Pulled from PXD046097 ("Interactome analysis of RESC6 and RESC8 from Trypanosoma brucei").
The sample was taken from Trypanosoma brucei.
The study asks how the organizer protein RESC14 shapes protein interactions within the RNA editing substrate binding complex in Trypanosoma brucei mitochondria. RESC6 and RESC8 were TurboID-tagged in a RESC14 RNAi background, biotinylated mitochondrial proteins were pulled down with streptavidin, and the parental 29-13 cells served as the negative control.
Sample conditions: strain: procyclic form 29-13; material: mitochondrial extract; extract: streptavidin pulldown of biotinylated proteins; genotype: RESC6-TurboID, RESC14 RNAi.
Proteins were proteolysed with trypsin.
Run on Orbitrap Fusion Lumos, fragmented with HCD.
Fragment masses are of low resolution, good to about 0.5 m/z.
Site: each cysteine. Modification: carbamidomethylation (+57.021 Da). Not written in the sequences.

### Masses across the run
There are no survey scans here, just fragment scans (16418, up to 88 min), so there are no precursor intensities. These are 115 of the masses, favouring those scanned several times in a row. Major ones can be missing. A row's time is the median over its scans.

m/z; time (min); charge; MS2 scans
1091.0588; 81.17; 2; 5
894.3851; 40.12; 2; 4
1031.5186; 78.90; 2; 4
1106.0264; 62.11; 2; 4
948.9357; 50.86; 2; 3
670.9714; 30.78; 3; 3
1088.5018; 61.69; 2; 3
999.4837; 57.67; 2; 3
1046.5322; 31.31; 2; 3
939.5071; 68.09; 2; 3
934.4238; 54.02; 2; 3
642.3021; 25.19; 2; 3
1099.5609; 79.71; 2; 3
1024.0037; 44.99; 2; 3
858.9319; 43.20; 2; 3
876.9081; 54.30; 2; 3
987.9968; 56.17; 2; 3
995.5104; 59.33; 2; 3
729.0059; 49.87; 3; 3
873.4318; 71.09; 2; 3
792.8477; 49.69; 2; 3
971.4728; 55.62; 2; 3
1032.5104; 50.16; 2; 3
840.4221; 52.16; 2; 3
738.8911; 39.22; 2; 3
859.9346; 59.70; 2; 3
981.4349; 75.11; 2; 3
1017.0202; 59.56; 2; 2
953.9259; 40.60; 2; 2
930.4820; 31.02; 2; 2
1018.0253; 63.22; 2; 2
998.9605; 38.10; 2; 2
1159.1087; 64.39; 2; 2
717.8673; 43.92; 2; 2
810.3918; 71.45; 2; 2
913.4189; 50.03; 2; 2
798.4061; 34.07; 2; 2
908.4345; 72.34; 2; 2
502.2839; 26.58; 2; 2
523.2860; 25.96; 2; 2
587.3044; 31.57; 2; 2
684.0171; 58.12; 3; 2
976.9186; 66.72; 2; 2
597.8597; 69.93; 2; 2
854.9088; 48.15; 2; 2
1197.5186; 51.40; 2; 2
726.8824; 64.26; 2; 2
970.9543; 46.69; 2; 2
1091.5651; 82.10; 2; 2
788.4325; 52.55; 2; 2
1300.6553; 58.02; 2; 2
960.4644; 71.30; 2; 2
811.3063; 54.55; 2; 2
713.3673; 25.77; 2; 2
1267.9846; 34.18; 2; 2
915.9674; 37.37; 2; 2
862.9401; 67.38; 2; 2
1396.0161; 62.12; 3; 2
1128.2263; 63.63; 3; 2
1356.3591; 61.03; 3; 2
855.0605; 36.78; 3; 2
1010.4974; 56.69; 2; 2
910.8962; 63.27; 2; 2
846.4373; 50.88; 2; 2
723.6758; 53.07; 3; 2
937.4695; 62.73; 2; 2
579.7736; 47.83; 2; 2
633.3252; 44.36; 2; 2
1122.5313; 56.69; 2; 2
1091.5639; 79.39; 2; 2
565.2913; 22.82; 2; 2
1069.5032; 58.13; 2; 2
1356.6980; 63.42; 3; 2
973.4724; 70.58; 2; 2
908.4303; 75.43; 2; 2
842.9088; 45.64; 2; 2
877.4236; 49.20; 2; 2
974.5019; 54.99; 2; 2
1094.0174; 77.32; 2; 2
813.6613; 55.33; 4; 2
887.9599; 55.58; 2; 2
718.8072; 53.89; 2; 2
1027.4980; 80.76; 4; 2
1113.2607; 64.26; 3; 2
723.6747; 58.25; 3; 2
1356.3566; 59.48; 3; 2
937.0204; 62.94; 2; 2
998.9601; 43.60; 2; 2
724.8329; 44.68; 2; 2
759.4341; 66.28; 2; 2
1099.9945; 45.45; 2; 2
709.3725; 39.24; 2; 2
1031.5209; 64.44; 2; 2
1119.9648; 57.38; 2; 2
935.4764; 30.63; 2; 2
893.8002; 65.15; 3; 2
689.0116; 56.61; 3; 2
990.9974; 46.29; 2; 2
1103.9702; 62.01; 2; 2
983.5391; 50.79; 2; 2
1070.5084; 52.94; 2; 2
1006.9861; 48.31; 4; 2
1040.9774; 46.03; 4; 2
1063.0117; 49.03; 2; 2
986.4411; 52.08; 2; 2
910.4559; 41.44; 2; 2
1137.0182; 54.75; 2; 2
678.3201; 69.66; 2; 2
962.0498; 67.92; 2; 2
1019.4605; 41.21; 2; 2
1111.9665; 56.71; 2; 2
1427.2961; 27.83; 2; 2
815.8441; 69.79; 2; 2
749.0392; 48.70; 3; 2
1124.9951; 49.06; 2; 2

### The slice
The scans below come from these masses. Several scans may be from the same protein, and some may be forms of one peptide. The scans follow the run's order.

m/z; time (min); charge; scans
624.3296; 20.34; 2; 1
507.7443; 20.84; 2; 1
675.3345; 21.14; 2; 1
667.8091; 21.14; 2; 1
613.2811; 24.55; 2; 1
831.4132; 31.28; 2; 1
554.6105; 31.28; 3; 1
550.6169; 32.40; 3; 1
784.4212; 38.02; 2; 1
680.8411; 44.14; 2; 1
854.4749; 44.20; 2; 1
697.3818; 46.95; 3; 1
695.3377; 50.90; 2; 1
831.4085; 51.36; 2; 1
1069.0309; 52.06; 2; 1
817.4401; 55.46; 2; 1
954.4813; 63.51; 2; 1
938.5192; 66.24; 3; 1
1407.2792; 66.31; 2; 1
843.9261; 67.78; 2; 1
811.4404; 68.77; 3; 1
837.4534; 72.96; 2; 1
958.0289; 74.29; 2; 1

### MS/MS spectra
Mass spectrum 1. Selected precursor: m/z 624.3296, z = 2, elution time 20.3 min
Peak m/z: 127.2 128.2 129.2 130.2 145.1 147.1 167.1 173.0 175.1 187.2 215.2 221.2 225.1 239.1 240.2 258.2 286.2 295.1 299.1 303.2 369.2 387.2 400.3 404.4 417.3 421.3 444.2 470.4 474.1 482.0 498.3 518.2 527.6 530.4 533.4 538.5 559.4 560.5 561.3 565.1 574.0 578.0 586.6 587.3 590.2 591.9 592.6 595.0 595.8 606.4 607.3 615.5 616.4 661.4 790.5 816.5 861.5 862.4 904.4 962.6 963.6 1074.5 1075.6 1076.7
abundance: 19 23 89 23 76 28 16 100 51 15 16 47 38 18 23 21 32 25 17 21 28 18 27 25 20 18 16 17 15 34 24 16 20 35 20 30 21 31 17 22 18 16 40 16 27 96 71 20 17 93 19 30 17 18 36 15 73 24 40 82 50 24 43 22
Putative peptide: TALTAEQEKEK
Match confidence: 0.99
From: Cilia- and flagella-associated protein 53 (Tb05.30H13.190, Q57VE0)
Peak labels:
mz,ion
147.1,y1
404.4,y3
533.4,y4
661.4,y5
790.5,y6
861.5,y7
962.6,y8
482.0,y8++
1075.6,y9
538.5,y9++
574.0,y10++
173.0,b2
286.2,b3
387.2,b4
129.2,y1-H2O
369.2,b4-H2O
145.1,a2
559.4,a6
816.5,a8
258.2,a3 or y2-H2O
615.5,parent-H2O++
862.4,y7 M+1
963.6,y8 M+1
1076.7,y9 M+1

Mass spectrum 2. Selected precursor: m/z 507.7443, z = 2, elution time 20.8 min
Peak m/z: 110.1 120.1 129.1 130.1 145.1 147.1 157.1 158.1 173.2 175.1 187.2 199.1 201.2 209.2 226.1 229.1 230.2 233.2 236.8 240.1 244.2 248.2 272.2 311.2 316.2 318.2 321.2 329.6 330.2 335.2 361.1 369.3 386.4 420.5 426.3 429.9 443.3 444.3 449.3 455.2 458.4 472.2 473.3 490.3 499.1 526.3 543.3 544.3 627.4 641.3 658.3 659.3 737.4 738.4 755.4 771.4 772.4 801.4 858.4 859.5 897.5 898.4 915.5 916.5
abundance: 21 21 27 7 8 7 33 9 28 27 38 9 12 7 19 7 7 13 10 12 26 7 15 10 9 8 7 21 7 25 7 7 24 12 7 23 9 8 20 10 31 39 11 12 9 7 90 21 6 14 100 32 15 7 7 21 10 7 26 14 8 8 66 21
Putative peptide: VGSLDAHCR
Match confidence: 0.99
From: Uncharacterized protein (Tb08.26E13.370, Q57X13)
Peak labels:
mz,ion
175.1,y1
335.2,y2
272.2,y4++
658.3,y5
771.4,y6
386.4,y6++
858.4,y7
429.9,y7++
915.5,y8
458.4,y8++
157.1,b2
244.2,b3
318.2,y2-NH3
455.2,y3-NH3
641.3,y5-NH3
897.5,y8-H2O
898.4,y8-NH3
226.1,b3-H2O
129.1,a2
472.2,y3 or b5
543.3,y4 or b6
110.1,imm. H
659.3,y5 M+1
772.4,y6 M+1
859.5,y7 M+1
916.5,y8 M+1

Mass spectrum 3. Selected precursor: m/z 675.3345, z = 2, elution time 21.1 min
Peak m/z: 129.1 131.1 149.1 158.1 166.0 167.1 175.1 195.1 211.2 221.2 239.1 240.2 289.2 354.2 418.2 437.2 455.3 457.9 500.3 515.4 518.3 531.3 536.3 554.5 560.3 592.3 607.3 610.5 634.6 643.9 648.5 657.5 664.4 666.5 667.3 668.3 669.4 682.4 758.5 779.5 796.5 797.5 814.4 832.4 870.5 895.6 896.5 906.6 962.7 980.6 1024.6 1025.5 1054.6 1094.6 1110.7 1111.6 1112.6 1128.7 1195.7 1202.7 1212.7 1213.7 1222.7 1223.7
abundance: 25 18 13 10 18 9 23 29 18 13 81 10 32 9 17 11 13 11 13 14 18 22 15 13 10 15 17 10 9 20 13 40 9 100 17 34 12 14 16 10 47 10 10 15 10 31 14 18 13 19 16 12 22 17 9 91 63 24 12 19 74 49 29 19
Putative peptide: HTSEVQHLENR
Match confidence: 0.99
From: Uncharacterized protein (Tb10.6k15.1920, Q38AB0)
Peak labels:
mz,ion
175.1,y1
289.2,y2
418.2,y3
531.3,y4
668.3,y5
796.5,y6
895.6,y7
1024.6,y8
1111.6,y9
1212.7,y10
239.1,b2
455.3,b4
554.5,b5
682.4,b6
158.1,y1-NH3
779.5,y6-NH3
1094.6,y9-NH3
1195.7,y10-NH3
221.2,b2-H2O
437.2,b4-H2O
536.3,b5-H2O
664.4,b6-H2O
211.2,a2
666.5,parent-H2O++
669.4,y5 M+1
797.5,y6 M+1
896.5,y7 M+1
1025.5,y8 M+1
1112.6,y9 M+1
1213.7,y10 M+1

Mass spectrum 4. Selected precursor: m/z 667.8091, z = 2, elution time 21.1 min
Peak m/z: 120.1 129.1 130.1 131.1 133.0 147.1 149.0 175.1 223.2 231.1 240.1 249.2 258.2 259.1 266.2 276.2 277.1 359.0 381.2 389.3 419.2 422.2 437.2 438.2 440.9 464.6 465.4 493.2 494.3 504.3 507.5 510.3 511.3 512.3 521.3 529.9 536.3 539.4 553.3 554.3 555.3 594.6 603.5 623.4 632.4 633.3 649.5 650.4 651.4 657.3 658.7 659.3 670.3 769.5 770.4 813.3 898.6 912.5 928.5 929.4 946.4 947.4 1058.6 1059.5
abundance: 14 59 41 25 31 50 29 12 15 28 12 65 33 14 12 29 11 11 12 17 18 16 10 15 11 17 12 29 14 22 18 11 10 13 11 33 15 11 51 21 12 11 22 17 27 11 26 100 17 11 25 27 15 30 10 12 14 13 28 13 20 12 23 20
Putative peptide: EFCEHKDIEK
Match confidence: 0.99
From: 3-beta hydroxysteroid dehydrogenase/isomerase domain-containing protein (Tb10.05.0070, Q388N6)
Peak labels:
mz,ion
147.1,y1
276.2,y2
389.3,y3
504.3,y4
632.4,y5
769.5,y6
898.6,y7
1058.6,y8
529.9,y8++
603.5,y9++
277.1,b2
437.2,b3
946.4,b7
129.1,y1-H2O
258.2,y2-H2O
419.2,b3-H2O
813.3,b6-H2O
928.5,b7-H2O
249.2,a2
120.1,imm. F
633.3,y5 M+1
770.4,y6 M+1
947.4,b7 M+1

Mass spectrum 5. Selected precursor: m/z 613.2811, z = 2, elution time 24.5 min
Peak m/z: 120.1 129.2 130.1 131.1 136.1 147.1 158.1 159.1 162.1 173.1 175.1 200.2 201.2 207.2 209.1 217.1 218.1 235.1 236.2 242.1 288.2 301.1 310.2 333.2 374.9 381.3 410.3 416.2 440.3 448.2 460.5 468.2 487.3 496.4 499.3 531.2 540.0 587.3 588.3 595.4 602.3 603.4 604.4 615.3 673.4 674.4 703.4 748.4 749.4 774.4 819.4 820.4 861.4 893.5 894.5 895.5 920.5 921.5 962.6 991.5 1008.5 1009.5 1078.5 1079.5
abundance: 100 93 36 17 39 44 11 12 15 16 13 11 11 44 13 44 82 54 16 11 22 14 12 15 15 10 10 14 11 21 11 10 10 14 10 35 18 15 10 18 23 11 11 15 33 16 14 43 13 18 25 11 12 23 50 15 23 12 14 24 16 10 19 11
Putative peptide: FSATAHYDDAK
Match confidence: 0.99
From: Uncharacterized protein (Tb09.160.0410, Q38G00)
Peak labels:
mz,ion
147.1,y1
218.1,y2
333.2,y3
448.2,y4
748.4,y6
374.9,y6++
819.4,y7
410.3,y7++
920.5,y8
991.5,y9
496.4,y9++
1078.5,y10
540.0,y10++
235.1,b2
615.3,b6
893.5,b8
1008.5,b9
129.2,y1-H2O
200.2,y2-H2O
201.2,y2-NH3
217.1,b2-H2O
288.2,b3-H2O
207.2,a2
587.3,a6
136.1,imm. Y
749.4,y6 M+1
820.4,y7 M+1
921.5,y8 M+1
1009.5,b9 M+1

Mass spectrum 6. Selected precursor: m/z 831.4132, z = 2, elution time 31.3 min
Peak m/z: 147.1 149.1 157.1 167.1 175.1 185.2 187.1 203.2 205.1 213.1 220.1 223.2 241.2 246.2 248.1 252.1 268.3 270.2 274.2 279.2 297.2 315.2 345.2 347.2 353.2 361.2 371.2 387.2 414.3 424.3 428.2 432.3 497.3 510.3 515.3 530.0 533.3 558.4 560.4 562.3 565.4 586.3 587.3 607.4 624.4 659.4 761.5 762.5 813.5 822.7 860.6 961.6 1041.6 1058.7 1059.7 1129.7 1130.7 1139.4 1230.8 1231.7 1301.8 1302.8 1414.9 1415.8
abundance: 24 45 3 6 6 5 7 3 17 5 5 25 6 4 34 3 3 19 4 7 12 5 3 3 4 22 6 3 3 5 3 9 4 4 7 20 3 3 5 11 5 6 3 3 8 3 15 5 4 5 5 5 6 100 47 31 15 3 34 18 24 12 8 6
Putative peptide: SCLATAPTVHNYATR
Match confidence: 0.99
From: Uncharacterized protein (Tb08.26E13.370, Q57X13)
Peak labels:
mz,ion
175.1,y1
347.2,y3
510.3,y4
624.4,y5
761.5,y6
860.6,y7
961.6,y8
1058.7,y9
530.0,y9++
1129.7,y10
565.4,y10++
1230.8,y11
1301.8,y12
1414.9,y13
248.1,b2
361.2,b3
432.3,b4
533.3,b5
607.4,y5-NH3
1041.6,y9-NH3
414.3,b4-H2O
515.3,b5-H2O
586.3,b6-H2O
220.1,a2
822.7,parent-H2O++
762.5,y6 M+1
1059.7,y9 M+1
1130.7,y10 M+1
1231.7,y11 M+1
1302.8,y12 M+1
1415.8,y13 M+1

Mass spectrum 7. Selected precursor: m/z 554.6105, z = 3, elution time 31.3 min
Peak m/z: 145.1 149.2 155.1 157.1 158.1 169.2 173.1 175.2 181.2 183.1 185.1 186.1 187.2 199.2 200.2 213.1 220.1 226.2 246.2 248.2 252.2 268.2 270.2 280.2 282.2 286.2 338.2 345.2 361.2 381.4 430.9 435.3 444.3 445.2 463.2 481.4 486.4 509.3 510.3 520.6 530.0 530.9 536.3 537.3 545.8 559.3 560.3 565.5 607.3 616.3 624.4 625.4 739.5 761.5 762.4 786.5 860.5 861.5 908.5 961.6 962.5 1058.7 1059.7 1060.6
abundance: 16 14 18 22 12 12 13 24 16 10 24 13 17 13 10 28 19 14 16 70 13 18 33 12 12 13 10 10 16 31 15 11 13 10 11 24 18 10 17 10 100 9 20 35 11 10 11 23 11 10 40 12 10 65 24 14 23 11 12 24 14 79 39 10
The same neutral mass as scan 6, at another charge and at about the same time. Recurring here: scan 6's y4, y5, y6, y7, y8, y9, y9++ and y10++.
Putative peptide: SCLATAPTVHNYATR
Match confidence: 0.99
From: Uncharacterized protein (Tb08.26E13.370, Q57X13)
Peak labels:
mz,ion
175.2,y1
510.3,y4
624.4,y5
761.5,y6
381.4,y6++
860.5,y7
430.9,y7++
961.6,y8
481.4,y8++
1058.7,y9
530.0,y9++
565.5,y10++
248.2,b2
361.2,b3
157.1,y1-H2O
220.1,a2
625.4,y5 M+1
762.4,y6 M+1
861.5,y7 M+1
962.5,y8 M+1
1059.7,y9 M+1

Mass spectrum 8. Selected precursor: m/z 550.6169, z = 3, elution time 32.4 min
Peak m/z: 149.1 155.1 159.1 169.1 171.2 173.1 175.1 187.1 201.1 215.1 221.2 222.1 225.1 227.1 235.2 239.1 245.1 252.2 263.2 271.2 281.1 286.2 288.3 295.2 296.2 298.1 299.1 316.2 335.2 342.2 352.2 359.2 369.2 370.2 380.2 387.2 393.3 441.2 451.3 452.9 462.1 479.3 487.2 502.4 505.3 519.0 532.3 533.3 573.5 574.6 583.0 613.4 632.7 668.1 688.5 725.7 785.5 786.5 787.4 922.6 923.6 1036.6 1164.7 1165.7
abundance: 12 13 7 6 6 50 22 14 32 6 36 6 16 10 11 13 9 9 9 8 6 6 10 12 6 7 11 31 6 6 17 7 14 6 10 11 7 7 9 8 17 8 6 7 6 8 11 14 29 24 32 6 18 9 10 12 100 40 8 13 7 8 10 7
Putative peptide: AEDAVGANHPDATIIR
Match confidence: 0.99
From: 3-beta hydroxysteroid dehydrogenase/isomerase domain-containing protein (Tb10.05.0070, Q388N6)
Peak labels:
mz,ion
175.1,y1
288.3,y2
502.4,y4
573.5,y5
688.5,y6
785.5,y7
393.3,y7++
922.6,y8
462.1,y8++
1036.6,y9
519.0,y9++
1164.7,y11
583.0,y11++
632.7,y12++
668.1,y13++
725.7,y14++
201.1,b2
316.2,b3
387.2,b4
271.2,y2-NH3
452.9,y8-H2O++
298.1,b3-H2O
369.2,b4-H2O
173.1,a2
359.2,a4
786.5,y7 M+1
923.6,y8 M+1
1165.7,y11 M+1

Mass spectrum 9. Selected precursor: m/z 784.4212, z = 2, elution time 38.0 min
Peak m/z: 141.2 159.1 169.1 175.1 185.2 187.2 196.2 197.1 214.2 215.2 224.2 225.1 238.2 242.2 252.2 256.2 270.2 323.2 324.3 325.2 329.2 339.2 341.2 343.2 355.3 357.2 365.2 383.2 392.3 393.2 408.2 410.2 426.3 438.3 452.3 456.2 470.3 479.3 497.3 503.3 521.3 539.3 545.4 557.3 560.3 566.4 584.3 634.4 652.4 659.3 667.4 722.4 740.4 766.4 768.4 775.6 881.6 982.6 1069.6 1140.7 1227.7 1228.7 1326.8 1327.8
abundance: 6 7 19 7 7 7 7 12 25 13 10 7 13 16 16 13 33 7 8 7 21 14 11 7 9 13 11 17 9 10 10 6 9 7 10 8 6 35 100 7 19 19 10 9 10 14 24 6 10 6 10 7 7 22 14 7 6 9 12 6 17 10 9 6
Putative peptide: QLVSASTLTSTSTSGK
Match confidence: 0.99
From: Uncharacterized protein (Tb08.26E13.370, Q57X13)
Peak labels:
mz,ion
392.3,y4
479.3,y5
667.4,y7
768.4,y8
881.6,y9
982.6,y10
1069.6,y11
1140.7,y12
1227.7,y13
1326.8,y14
242.2,b2
341.2,b3
187.2,y2-NH3
224.2,b2-H2O
323.2,b3-H2O
324.3,b3-NH3
410.2,b4-H2O
214.2,a2
659.3,a7
775.6,parent-H2O++
1228.7,y13 M+1
1327.8,y14 M+1

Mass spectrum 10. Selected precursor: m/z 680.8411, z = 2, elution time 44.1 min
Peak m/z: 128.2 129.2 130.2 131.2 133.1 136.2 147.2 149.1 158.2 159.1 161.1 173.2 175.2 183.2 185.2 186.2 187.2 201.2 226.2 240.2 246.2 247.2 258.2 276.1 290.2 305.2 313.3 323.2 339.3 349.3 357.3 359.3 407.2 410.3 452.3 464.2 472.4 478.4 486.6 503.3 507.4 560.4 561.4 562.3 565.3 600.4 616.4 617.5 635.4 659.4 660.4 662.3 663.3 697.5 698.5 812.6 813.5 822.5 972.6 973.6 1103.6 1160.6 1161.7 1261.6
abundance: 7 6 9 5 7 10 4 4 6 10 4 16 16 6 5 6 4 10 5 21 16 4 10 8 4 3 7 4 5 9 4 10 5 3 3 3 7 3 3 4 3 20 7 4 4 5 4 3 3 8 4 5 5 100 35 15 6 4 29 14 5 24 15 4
Putative peptide: VTGMCDPQLLAR
Match confidence: 0.99
From: Proline dehydrogenase (Tb07.8P12.290, Q57U33)
Peak labels:
mz,ion
175.2,y1
246.2,y2
359.3,y3
472.4,y4
600.4,y5
697.5,y6
349.3,y6++
812.6,y7
972.6,y8
1103.6,y9
1160.6,y10
1261.6,y11
201.2,b2
258.2,b3
158.2,y1-NH3
183.2,b2-H2O
240.2,b3-H2O
173.2,a2
698.5,y6 M+1
813.5,y7 M+1
973.6,y8 M+1
1161.7,y10 M+1

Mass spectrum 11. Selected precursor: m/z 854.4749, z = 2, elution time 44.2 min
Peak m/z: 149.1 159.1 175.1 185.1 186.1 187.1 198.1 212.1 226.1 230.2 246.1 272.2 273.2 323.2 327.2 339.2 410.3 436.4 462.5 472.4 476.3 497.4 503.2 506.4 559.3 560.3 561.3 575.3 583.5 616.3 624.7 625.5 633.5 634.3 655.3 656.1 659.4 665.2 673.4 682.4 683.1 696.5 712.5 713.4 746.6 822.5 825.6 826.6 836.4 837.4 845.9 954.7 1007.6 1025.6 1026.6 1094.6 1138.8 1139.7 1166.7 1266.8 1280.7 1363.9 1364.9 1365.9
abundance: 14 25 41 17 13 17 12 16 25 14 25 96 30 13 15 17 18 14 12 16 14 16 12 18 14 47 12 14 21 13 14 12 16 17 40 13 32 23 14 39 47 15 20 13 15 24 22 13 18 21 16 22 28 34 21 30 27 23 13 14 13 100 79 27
Putative peptide: DTKPQLAELHVLSTR
Match confidence: 0.99
From: NADH dehydrogenase (Tb10.6k15.0960, Q38A31)
Peak labels:
mz,ion
175.1,y1
476.3,y4
575.3,y5
712.5,y6
825.6,y7
954.7,y8
1025.6,y9
1138.8,y10
1266.8,y11
1363.9,y12
682.4,y12++
746.6,y13++
327.2,b3-H2O
826.6,y7 M+1
1026.6,y9 M+1
1139.7,y10 M+1
1364.9,y12 M+1

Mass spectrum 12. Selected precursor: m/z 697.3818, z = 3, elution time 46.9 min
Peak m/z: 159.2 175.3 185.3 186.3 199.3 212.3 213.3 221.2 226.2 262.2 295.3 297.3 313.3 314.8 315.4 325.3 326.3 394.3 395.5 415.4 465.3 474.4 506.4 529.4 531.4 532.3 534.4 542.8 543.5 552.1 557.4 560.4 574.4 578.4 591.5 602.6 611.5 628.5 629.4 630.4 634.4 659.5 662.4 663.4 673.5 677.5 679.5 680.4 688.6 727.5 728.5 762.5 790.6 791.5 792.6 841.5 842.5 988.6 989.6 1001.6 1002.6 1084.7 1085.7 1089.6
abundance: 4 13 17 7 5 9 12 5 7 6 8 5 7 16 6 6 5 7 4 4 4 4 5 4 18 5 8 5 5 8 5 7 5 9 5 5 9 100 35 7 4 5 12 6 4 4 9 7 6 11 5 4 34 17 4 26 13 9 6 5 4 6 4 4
Putative peptide: LVLAHGAQPNTFNVPGAVER
Match confidence: 0.99
From: NADH dehydrogenase (Tb10.6k15.0960, Q38A31)
Peak labels:
mz,ion
175.3,y1
474.4,y4
531.4,y5
628.5,y6
314.8,y6++
727.5,y7
841.5,y8
988.6,y9
1089.6,y10
602.6,y11++
213.3,b2
534.4,b5
591.5,b6
662.4,b7
790.6,b8
1001.6,b10
552.1,b11++
611.5,y6-NH3
1084.7,b11-H2O
185.3,a2
506.4,a5
532.3,y5 M+1
629.4,y6 M+1
663.4,b7 M+1
728.5,y7 M+1
791.5,b8 M+1
842.5,y8 M+1
989.6,y9 M+1
1002.6,b10 M+1
1085.7,b11-H2O M+1

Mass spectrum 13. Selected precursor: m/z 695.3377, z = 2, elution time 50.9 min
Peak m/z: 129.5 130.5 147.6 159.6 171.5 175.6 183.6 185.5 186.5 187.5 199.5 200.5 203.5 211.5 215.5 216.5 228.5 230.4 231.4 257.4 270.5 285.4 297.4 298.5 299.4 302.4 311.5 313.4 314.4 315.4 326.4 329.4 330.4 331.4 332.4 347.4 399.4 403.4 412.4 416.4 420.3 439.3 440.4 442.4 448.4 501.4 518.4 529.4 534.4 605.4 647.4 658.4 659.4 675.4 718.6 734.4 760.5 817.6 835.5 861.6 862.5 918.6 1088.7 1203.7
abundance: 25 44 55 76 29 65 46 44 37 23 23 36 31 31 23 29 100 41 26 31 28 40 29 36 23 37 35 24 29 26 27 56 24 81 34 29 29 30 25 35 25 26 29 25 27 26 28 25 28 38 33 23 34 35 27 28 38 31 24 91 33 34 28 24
Putative peptide: WDNITLEDVER
Match confidence: 0.99
From: Uncharacterized protein (Tb09.160.0410, Q38G00)
Peak labels:
mz,ion
403.4,y3
518.4,y4
647.4,y5
760.5,y6
861.6,y7
1088.7,y9
1203.7,y10
302.4,b2
416.4,b3
529.4,b4
399.4,b3-NH3
501.4,a4 or y4-NH3
862.5,y7 M+1

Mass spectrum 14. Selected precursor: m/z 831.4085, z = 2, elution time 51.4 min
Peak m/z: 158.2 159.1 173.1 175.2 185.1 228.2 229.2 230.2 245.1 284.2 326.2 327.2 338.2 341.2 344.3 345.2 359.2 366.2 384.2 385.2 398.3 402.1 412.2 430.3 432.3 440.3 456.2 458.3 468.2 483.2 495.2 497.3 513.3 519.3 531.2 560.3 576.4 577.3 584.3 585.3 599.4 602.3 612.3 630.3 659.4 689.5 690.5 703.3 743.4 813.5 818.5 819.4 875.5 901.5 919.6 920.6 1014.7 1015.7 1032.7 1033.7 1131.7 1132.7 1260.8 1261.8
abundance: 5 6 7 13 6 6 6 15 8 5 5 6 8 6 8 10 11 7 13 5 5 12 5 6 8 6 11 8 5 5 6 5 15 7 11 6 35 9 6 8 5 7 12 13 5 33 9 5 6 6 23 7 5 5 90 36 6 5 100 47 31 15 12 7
Putative peptide: GDGGDEVITELGSSGLR
Match confidence: 0.99
From: Uncharacterized protein (Tb09.160.0410, Q38G00)
Peak labels:
mz,ion
175.2,y1
345.2,y3
432.3,y4
519.3,y5
576.4,y6
689.5,y7
818.5,y8
919.6,y9
1032.7,y10
1131.7,y11
1260.8,y12
173.1,b2
230.2,b3
402.1,b5
531.2,b6
630.3,b7
743.4,b8
158.2,y1-NH3
327.2,y3-H2O
901.5,y9-H2O
1014.7,y10-H2O
384.2,b5-H2O
513.3,b6-H2O
612.3,b7-H2O
602.3,a7
577.3,y6 M+1
690.5,y7 M+1
819.4,y8 M+1
920.6,y9 M+1
1033.7,y10 M+1
1132.7,y11 M+1
1261.8,y12 M+1

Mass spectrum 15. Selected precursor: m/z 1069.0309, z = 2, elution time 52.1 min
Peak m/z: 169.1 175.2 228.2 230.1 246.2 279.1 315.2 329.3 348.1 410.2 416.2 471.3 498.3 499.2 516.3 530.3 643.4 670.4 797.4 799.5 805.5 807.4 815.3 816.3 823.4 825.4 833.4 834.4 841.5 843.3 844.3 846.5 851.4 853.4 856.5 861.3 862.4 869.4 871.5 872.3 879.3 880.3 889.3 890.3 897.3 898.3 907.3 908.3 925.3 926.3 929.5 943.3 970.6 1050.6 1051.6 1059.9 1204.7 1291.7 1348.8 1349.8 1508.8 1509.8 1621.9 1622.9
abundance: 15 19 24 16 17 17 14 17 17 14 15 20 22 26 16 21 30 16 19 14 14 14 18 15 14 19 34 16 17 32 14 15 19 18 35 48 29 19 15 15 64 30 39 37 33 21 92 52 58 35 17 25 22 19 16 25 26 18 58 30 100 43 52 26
Putative peptide: SNTGGVICGSSFNGGVLNVAAR
Match confidence: 0.99
From: Aminotransferase class I/classII large domain-containing protein (Tb10.70.4120, Q38BR5)
Peak labels:
mz,ion
175.2,y1
246.2,y2
416.2,y4
530.3,y5
643.4,y6
799.5,y8
856.5,y9
970.6,y10
1204.7,y12
1291.7,y13
1348.8,y14
1508.8,y15
1621.9,y16
861.3,y17++
889.3,y18++
516.3,b6
846.5,b9
228.2,y2-H2O
498.3,b6-H2O
499.2,b6-NH3
1349.8,y14 M+1
1509.8,y15 M+1
1622.9,y16 M+1

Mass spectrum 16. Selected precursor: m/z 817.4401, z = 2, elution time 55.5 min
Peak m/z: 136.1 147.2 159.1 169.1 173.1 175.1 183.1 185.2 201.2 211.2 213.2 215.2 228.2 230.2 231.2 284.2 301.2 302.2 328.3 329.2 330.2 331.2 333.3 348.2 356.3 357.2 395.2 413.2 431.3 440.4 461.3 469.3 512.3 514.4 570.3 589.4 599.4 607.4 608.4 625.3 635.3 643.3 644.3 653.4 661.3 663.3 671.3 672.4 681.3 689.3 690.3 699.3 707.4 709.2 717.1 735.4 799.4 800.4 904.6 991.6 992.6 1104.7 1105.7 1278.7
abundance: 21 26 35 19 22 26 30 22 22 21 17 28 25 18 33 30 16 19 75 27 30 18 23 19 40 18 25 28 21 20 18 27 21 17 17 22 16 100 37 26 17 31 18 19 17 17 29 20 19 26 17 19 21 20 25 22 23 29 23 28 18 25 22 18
Putative peptide: EATEVLSSPIPSYLK
Match confidence: 0.99
From: Oxidoreductase, putative (Tb10.6k15.0820, Q38A19)
Peak labels:
mz,ion
147.2,y1
607.4,y5
904.6,y8
991.6,y9
1104.7,y10
201.2,b2
302.2,b3
431.3,b4
643.3,b6
589.4,y5-H2O
183.1,b2-H2O
284.2,b3-H2O
413.2,b4-H2O
512.3,b5-H2O
625.3,b6-H2O
799.4,b8-H2O
173.1,a2
136.1,imm. Y
608.4,y5 M+1
992.6,y9 M+1
1105.7,y10 M+1

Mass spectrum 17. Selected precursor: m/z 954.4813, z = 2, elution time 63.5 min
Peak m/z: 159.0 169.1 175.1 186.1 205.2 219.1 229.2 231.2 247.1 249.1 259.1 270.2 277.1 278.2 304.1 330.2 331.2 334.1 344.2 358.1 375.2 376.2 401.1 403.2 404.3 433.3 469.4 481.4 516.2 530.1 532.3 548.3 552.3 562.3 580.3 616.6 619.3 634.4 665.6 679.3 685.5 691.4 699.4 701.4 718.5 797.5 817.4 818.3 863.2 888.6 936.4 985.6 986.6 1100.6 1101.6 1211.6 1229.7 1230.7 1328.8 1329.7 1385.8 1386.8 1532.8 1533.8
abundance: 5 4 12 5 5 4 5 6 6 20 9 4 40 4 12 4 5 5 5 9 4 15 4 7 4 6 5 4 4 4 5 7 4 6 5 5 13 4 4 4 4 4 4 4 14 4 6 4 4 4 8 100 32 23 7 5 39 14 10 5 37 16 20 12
Putative peptide: EFVFGVEDPAVVSEVER
Match confidence: 0.99
From: Uncharacterized protein (Tb10.70.1520, Q38B54)
Peak labels:
mz,ion
175.1,y1
304.1,y2
403.2,y3
532.3,y4
619.3,y5
718.5,y6
817.4,y7
888.6,y8
985.6,y9
1100.6,y10
1229.7,y11
1328.8,y12
1385.8,y13
1532.8,y14
277.1,b2
376.2,b3
580.3,b5
679.3,b6
701.4,y6-NH3
1211.6,y11-H2O
259.1,b2-H2O
358.1,b3-H2O
562.3,b5-H2O
249.1,a2
552.3,a5
818.3,y7 M+1
986.6,y9 M+1
1101.6,y10 M+1
1230.7,y11 M+1
1329.7,y12 M+1
1386.8,y13 M+1
1533.8,y14 M+1

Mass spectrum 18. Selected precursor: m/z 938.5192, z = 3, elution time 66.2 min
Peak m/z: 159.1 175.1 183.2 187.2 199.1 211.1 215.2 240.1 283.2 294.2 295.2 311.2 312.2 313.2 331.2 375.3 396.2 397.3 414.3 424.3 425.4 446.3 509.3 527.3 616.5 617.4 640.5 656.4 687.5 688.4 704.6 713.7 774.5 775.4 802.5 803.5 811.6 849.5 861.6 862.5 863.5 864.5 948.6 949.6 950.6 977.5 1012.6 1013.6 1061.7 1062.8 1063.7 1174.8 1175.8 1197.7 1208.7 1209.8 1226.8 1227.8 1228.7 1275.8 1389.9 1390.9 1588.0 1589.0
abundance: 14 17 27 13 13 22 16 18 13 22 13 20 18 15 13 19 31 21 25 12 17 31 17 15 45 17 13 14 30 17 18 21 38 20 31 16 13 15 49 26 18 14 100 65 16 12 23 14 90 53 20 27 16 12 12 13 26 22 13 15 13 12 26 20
Putative peptide: LTPLPSTSSTLQPTNTLLSSSAGIASLR
Match confidence: 0.99
From: Uncharacterized protein (Tb08.26E13.370, Q57X13)
Peak labels:
mz,ion
175.1,y1
375.3,y3
446.3,y4
616.5,y6
687.5,y7
774.5,y8
861.6,y9
948.6,y10
1061.7,y11
1174.8,y12
1275.8,y13
1389.9,y14
1588.0,y16
215.2,b2
425.4,b4
1226.8,b12
977.5,b19++
849.5,y17-H2O++
294.2,b3-H2O
1208.7,b12-H2O
1209.8,b12-NH3
811.6,b16-H2O++
187.2,a2
617.4,y6 M+1
688.4,y7 M+1
775.4,y8 M+1
862.5,y9 M+1
949.6,y10 M+1
1062.8,y11 M+1
1175.8,y12 M+1
1227.8,b12 M+1
1390.9,y14 M+1
1589.0,y16 M+1

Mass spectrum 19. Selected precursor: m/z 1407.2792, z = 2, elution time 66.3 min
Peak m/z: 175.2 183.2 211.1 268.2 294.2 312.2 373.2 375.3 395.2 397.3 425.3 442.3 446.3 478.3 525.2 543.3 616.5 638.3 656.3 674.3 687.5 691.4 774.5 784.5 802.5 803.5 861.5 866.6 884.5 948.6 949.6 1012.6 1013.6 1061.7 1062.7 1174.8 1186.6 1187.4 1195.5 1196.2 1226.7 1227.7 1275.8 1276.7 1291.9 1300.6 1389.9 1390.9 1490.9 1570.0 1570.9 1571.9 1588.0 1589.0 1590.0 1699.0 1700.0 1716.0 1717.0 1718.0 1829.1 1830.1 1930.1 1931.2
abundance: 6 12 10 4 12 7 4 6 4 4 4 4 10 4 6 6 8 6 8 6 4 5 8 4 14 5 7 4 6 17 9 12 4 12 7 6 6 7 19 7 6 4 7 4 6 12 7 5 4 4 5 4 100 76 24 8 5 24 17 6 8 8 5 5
The same neutral mass as scan 18, at another charge and at about the same time. Recurring here: scan 18's y8, y9, y10, y11, y12, y13, y14 and y16.
Putative peptide: LTPLPSTSSTLQPTNTLLSSSAGIASLR
Match confidence: 0.99
From: Uncharacterized protein (Tb08.26E13.370, Q57X13)
Peak labels:
mz,ion
175.2,y1
375.3,y3
446.3,y4
616.5,y6
687.5,y7
774.5,y8
861.5,y9
948.6,y10
1061.7,y11
1174.8,y12
1275.8,y13
1389.9,y14
1490.9,y15
1588.0,y16
1716.0,y17
1829.1,y18
1930.1,y19
1195.5,y24++
1300.6,y26++
312.2,b3
425.3,b4
884.5,b9
1226.7,b12
1570.0,y16-H2O
1570.9,y16-NH3
1699.0,y17-NH3
294.2,b3-H2O
866.6,b9-H2O
397.3,a4
949.6,y10 M+1
1062.7,y11 M+1
1227.7,b12 M+1
1276.7,y13 M+1
1390.9,y14 M+1
1571.9,y16-NH3 M+1
1589.0,y16 M+1
1700.0,y17-NH3 M+1
1717.0,y17 M+1
1830.1,y18 M+1
1931.2,y19 M+1

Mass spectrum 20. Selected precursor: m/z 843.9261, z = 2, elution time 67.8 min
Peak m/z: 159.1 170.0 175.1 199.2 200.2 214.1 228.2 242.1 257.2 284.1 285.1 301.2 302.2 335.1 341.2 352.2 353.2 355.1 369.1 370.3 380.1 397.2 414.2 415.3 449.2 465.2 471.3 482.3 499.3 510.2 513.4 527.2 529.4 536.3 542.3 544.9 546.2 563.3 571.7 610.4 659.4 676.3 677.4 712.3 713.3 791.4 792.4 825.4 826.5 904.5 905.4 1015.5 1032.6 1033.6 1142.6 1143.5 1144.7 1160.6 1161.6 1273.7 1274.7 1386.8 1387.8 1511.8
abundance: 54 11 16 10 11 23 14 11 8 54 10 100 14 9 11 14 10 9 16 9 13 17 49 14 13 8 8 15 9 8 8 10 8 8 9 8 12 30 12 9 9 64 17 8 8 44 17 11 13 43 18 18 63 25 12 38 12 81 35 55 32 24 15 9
Putative peptide: WNLLQQLDLNNCR
Match confidence: 0.99
Peak labels:
mz,ion
175.1,y1
335.1,y2
449.2,y3
563.3,y4
676.3,y5
791.4,y6
904.5,y7
1032.6,y8
1160.6,y9
1273.7,y10
1386.8,y11
301.2,b2
414.2,b3
527.2,b4
546.2,y4-NH3
659.4,y5-NH3
1015.5,y8-NH3
1142.6,y9-H2O
1143.5,y9-NH3
284.1,b2-NH3
397.2,b3-NH3
499.3,a4
415.3,b3 M+1
677.4,y5 M+1
792.4,y6 M+1
905.4,y7 M+1
1033.6,y8 M+1
1144.7,y9-NH3 M+1
1161.6,y9 M+1
1274.7,y10 M+1
1387.8,y11 M+1

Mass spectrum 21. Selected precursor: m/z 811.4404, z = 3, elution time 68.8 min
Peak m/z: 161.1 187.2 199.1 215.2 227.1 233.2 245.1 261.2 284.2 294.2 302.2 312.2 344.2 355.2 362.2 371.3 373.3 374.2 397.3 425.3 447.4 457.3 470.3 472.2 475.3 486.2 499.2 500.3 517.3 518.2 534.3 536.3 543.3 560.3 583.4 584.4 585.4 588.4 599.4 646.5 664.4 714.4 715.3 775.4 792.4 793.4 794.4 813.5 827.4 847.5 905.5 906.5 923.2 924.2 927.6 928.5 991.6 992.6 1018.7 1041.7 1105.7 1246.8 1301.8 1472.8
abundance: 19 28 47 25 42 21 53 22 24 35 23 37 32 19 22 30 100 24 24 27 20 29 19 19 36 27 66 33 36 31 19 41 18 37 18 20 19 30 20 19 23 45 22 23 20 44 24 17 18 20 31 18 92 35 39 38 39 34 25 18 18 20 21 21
Putative peptide: YPTLIPEGSDLDLLLQKYPEK
Match confidence: 0.99
From: 3-beta hydroxysteroid dehydrogenase/isomerase domain-containing protein (Tb10.05.0070, Q388N6)
Peak labels:
mz,ion
373.3,y3
187.2,y3++
536.3,y4
664.4,y5
792.4,y6
905.5,y7
1018.7,y8
1246.8,y10
583.4,y15+++
923.2,y16++
261.2,b2
362.2,b3
475.3,b4
588.4,b5
1301.8,b12
355.2,y3-H2O
775.4,y6-NH3
457.3,b4-H2O
233.2,a2
374.2,y3 M+1
906.5,y7 M+1

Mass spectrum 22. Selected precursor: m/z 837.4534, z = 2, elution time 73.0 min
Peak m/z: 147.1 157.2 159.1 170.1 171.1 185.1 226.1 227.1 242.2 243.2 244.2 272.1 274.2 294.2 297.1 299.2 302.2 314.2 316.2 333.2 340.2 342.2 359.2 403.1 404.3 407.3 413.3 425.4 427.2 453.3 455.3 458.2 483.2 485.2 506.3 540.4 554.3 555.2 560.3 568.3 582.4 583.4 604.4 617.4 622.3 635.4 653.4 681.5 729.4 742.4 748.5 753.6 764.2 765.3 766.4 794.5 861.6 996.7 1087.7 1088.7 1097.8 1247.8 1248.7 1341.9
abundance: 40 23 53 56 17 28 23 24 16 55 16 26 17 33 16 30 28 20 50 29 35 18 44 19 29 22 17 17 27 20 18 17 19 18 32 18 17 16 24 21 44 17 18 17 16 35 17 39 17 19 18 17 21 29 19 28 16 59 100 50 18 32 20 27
Putative peptide: LANQCPELIEVLFK
Match confidence: 0.99
From: Dynein axonemal light chain 1 (Tb11.02.3390, Q385K0)
Peak labels:
mz,ion
147.1,y1
294.2,y2
407.3,y3
506.3,y4
635.4,y5
748.5,y6
861.6,y7
1087.7,y9
1247.8,y10
185.1,b2
299.2,b3
427.2,b4
617.4,y5-H2O
157.2,a2
1088.7,y9 M+1
1248.7,y10 M+1

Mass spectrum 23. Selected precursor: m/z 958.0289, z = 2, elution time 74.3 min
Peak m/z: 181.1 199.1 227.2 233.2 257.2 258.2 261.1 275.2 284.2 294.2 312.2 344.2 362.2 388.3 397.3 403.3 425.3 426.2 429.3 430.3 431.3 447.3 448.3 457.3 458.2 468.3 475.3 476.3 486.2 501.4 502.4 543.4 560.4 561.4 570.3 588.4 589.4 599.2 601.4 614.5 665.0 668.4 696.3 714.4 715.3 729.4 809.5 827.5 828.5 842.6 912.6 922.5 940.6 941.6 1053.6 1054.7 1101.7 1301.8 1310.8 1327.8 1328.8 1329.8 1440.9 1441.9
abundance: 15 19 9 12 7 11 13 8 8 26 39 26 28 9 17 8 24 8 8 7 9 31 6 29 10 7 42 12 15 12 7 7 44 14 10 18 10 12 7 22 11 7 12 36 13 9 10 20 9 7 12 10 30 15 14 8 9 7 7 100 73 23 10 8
Relative to scan 21, the neutral mass is about 517.26 Da lighter. The peaks in common include scan 21's b2, b3, b4, b5 and b12. Moved by the same mass: that scan's y6 to 275.2 (y2 here), y7 to 388.3 (y3 here), y8 to 501.4 (y4 here), y10 to 729.4 (y6 here).
Putative peptide: YPTLIPEGSDLDLLLQK
Match confidence: 0.99
From: 3-beta hydroxysteroid dehydrogenase/isomerase domain-containing protein (Tb10.05.0070, Q388N6)
Peak labels:
mz,ion
275.2,y2
388.3,y3
501.4,y4
614.5,y5
729.4,y6
842.6,y7
1101.7,y10
1327.8,y12
1440.9,y13
261.1,b2
362.2,b3
475.3,b4
588.4,b5
1301.8,b12
257.2,y2-H2O
258.2,y2-NH3
1310.8,y12-NH3
344.2,b3-H2O
457.3,b4-H2O
570.3,b5-H2O
668.4,b6-NH3
233.2,a2
447.3,a4
560.4,a5
458.2,b4-H2O M+1
476.3,b4 M+1
1328.8,y12 M+1
1441.9,y13 M+1

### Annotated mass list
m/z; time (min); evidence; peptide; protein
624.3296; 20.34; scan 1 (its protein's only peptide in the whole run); TALTAEQEKEK; Tb05.30H13.190 (rests on one peptide)
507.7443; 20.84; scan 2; VGSLDAHCR; Tb08.26E13.370
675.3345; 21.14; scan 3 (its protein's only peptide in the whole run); HTSEVQHLENR; Uncharacterized protein (Q38AB0) (rests on one peptide)
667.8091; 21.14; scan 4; EFCEHKDIEK; 3-beta hydroxysteroid dehydrogenase/isomerase domain-containing protein (Q388N6)
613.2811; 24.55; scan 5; FSATAHYDDAK; Uncharacterized protein (Q38G00)
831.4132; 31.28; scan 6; SCLATAPTVHNYATR; Tb08.26E13.370
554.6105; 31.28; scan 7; SCLATAPTVHNYATR; Tb08.26E13.370
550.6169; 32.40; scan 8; AEDAVGANHPDATIIR; 3-beta hydroxysteroid dehydrogenase/isomerase domain-containing protein (Q388N6)
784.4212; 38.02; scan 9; QLVSASTLTSTSTSGK; Tb08.26E13.370
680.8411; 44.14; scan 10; VTGMCDPQLLAR; Tb07.8P12.290
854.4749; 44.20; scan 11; DTKPQLAELHVLSTR; NADH dehydrogenase (Q38A31)
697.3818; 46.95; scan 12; LVLAHGAQPNTFNVPGAVER; NADH dehydrogenase (Q38A31)
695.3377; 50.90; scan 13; WDNITLEDVER; Uncharacterized protein (Q38G00)
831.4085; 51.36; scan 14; GDGGDEVITELGSSGLR; Uncharacterized protein (Q38G00)
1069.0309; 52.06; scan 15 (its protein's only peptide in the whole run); SNTGGVICGSSFNGGVLNVAAR; Aminotransferase class I/classII large domain-containing protein (Q38BR5) (rests on one peptide)
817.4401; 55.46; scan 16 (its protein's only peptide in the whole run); EATEVLSSPIPSYLK; Oxidoreductase, putative (Q38A19) (rests on one peptide)
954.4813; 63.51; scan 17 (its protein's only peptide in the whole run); EFVFGVEDPAVVSEVER; Uncharacterized protein (Q38B54) (rests on one peptide)
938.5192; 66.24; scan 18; LTPLPSTSSTLQPTNTLLSSSAGIASLR; Tb08.26E13.370
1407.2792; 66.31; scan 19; LTPLPSTSSTLQPTNTLLSSSAGIASLR; Tb08.26E13.370
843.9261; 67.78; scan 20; WNLLQQLDLNNCR; -
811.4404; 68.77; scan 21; YPTLIPEGSDLDLLLQKYPEK; 3-beta hydroxysteroid dehydrogenase/isomerase domain-containing protein (Q388N6)
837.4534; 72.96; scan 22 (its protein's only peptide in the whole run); LANQCPELIEVLFK; Dynein axonemal light chain 1 (Q385K0) (rests on one peptide)
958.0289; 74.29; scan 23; YPTLIPEGSDLDLLLQK; 3-beta hydroxysteroid dehydrogenase/isomerase domain-containing protein (Q388N6)

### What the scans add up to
- Scans 2, 6, 7, 9, 18 and 19: 4 peptides of Uncharacterized protein (Tb08.26E13.370, Q57X13). These scans cover residues 31-74, 77-85 and 168-182 of its 368 residues.
- Scans 4, 8, 21 and 23: 4 peptides of 3-beta hydroxysteroid dehydrogenase/isomerase domain-containing protein (Tb10.05.0070, Q388N6). These scans cover residues 112-121, 128-148 and 233-248 of its 485 residues.
- Scans 5, 13 and 14: 3 peptides of Uncharacterized protein (Tb09.160.0410, Q38G00). These scans cover residues 126-136, 167-177 and 242-258 of its 308 residues.
- Scans 11 and 12: 2 peptides of NADH dehydrogenase (Tb10.6k15.0960, Q38A31). These scans cover residues 28-42 and 123-142 of its 491 residues.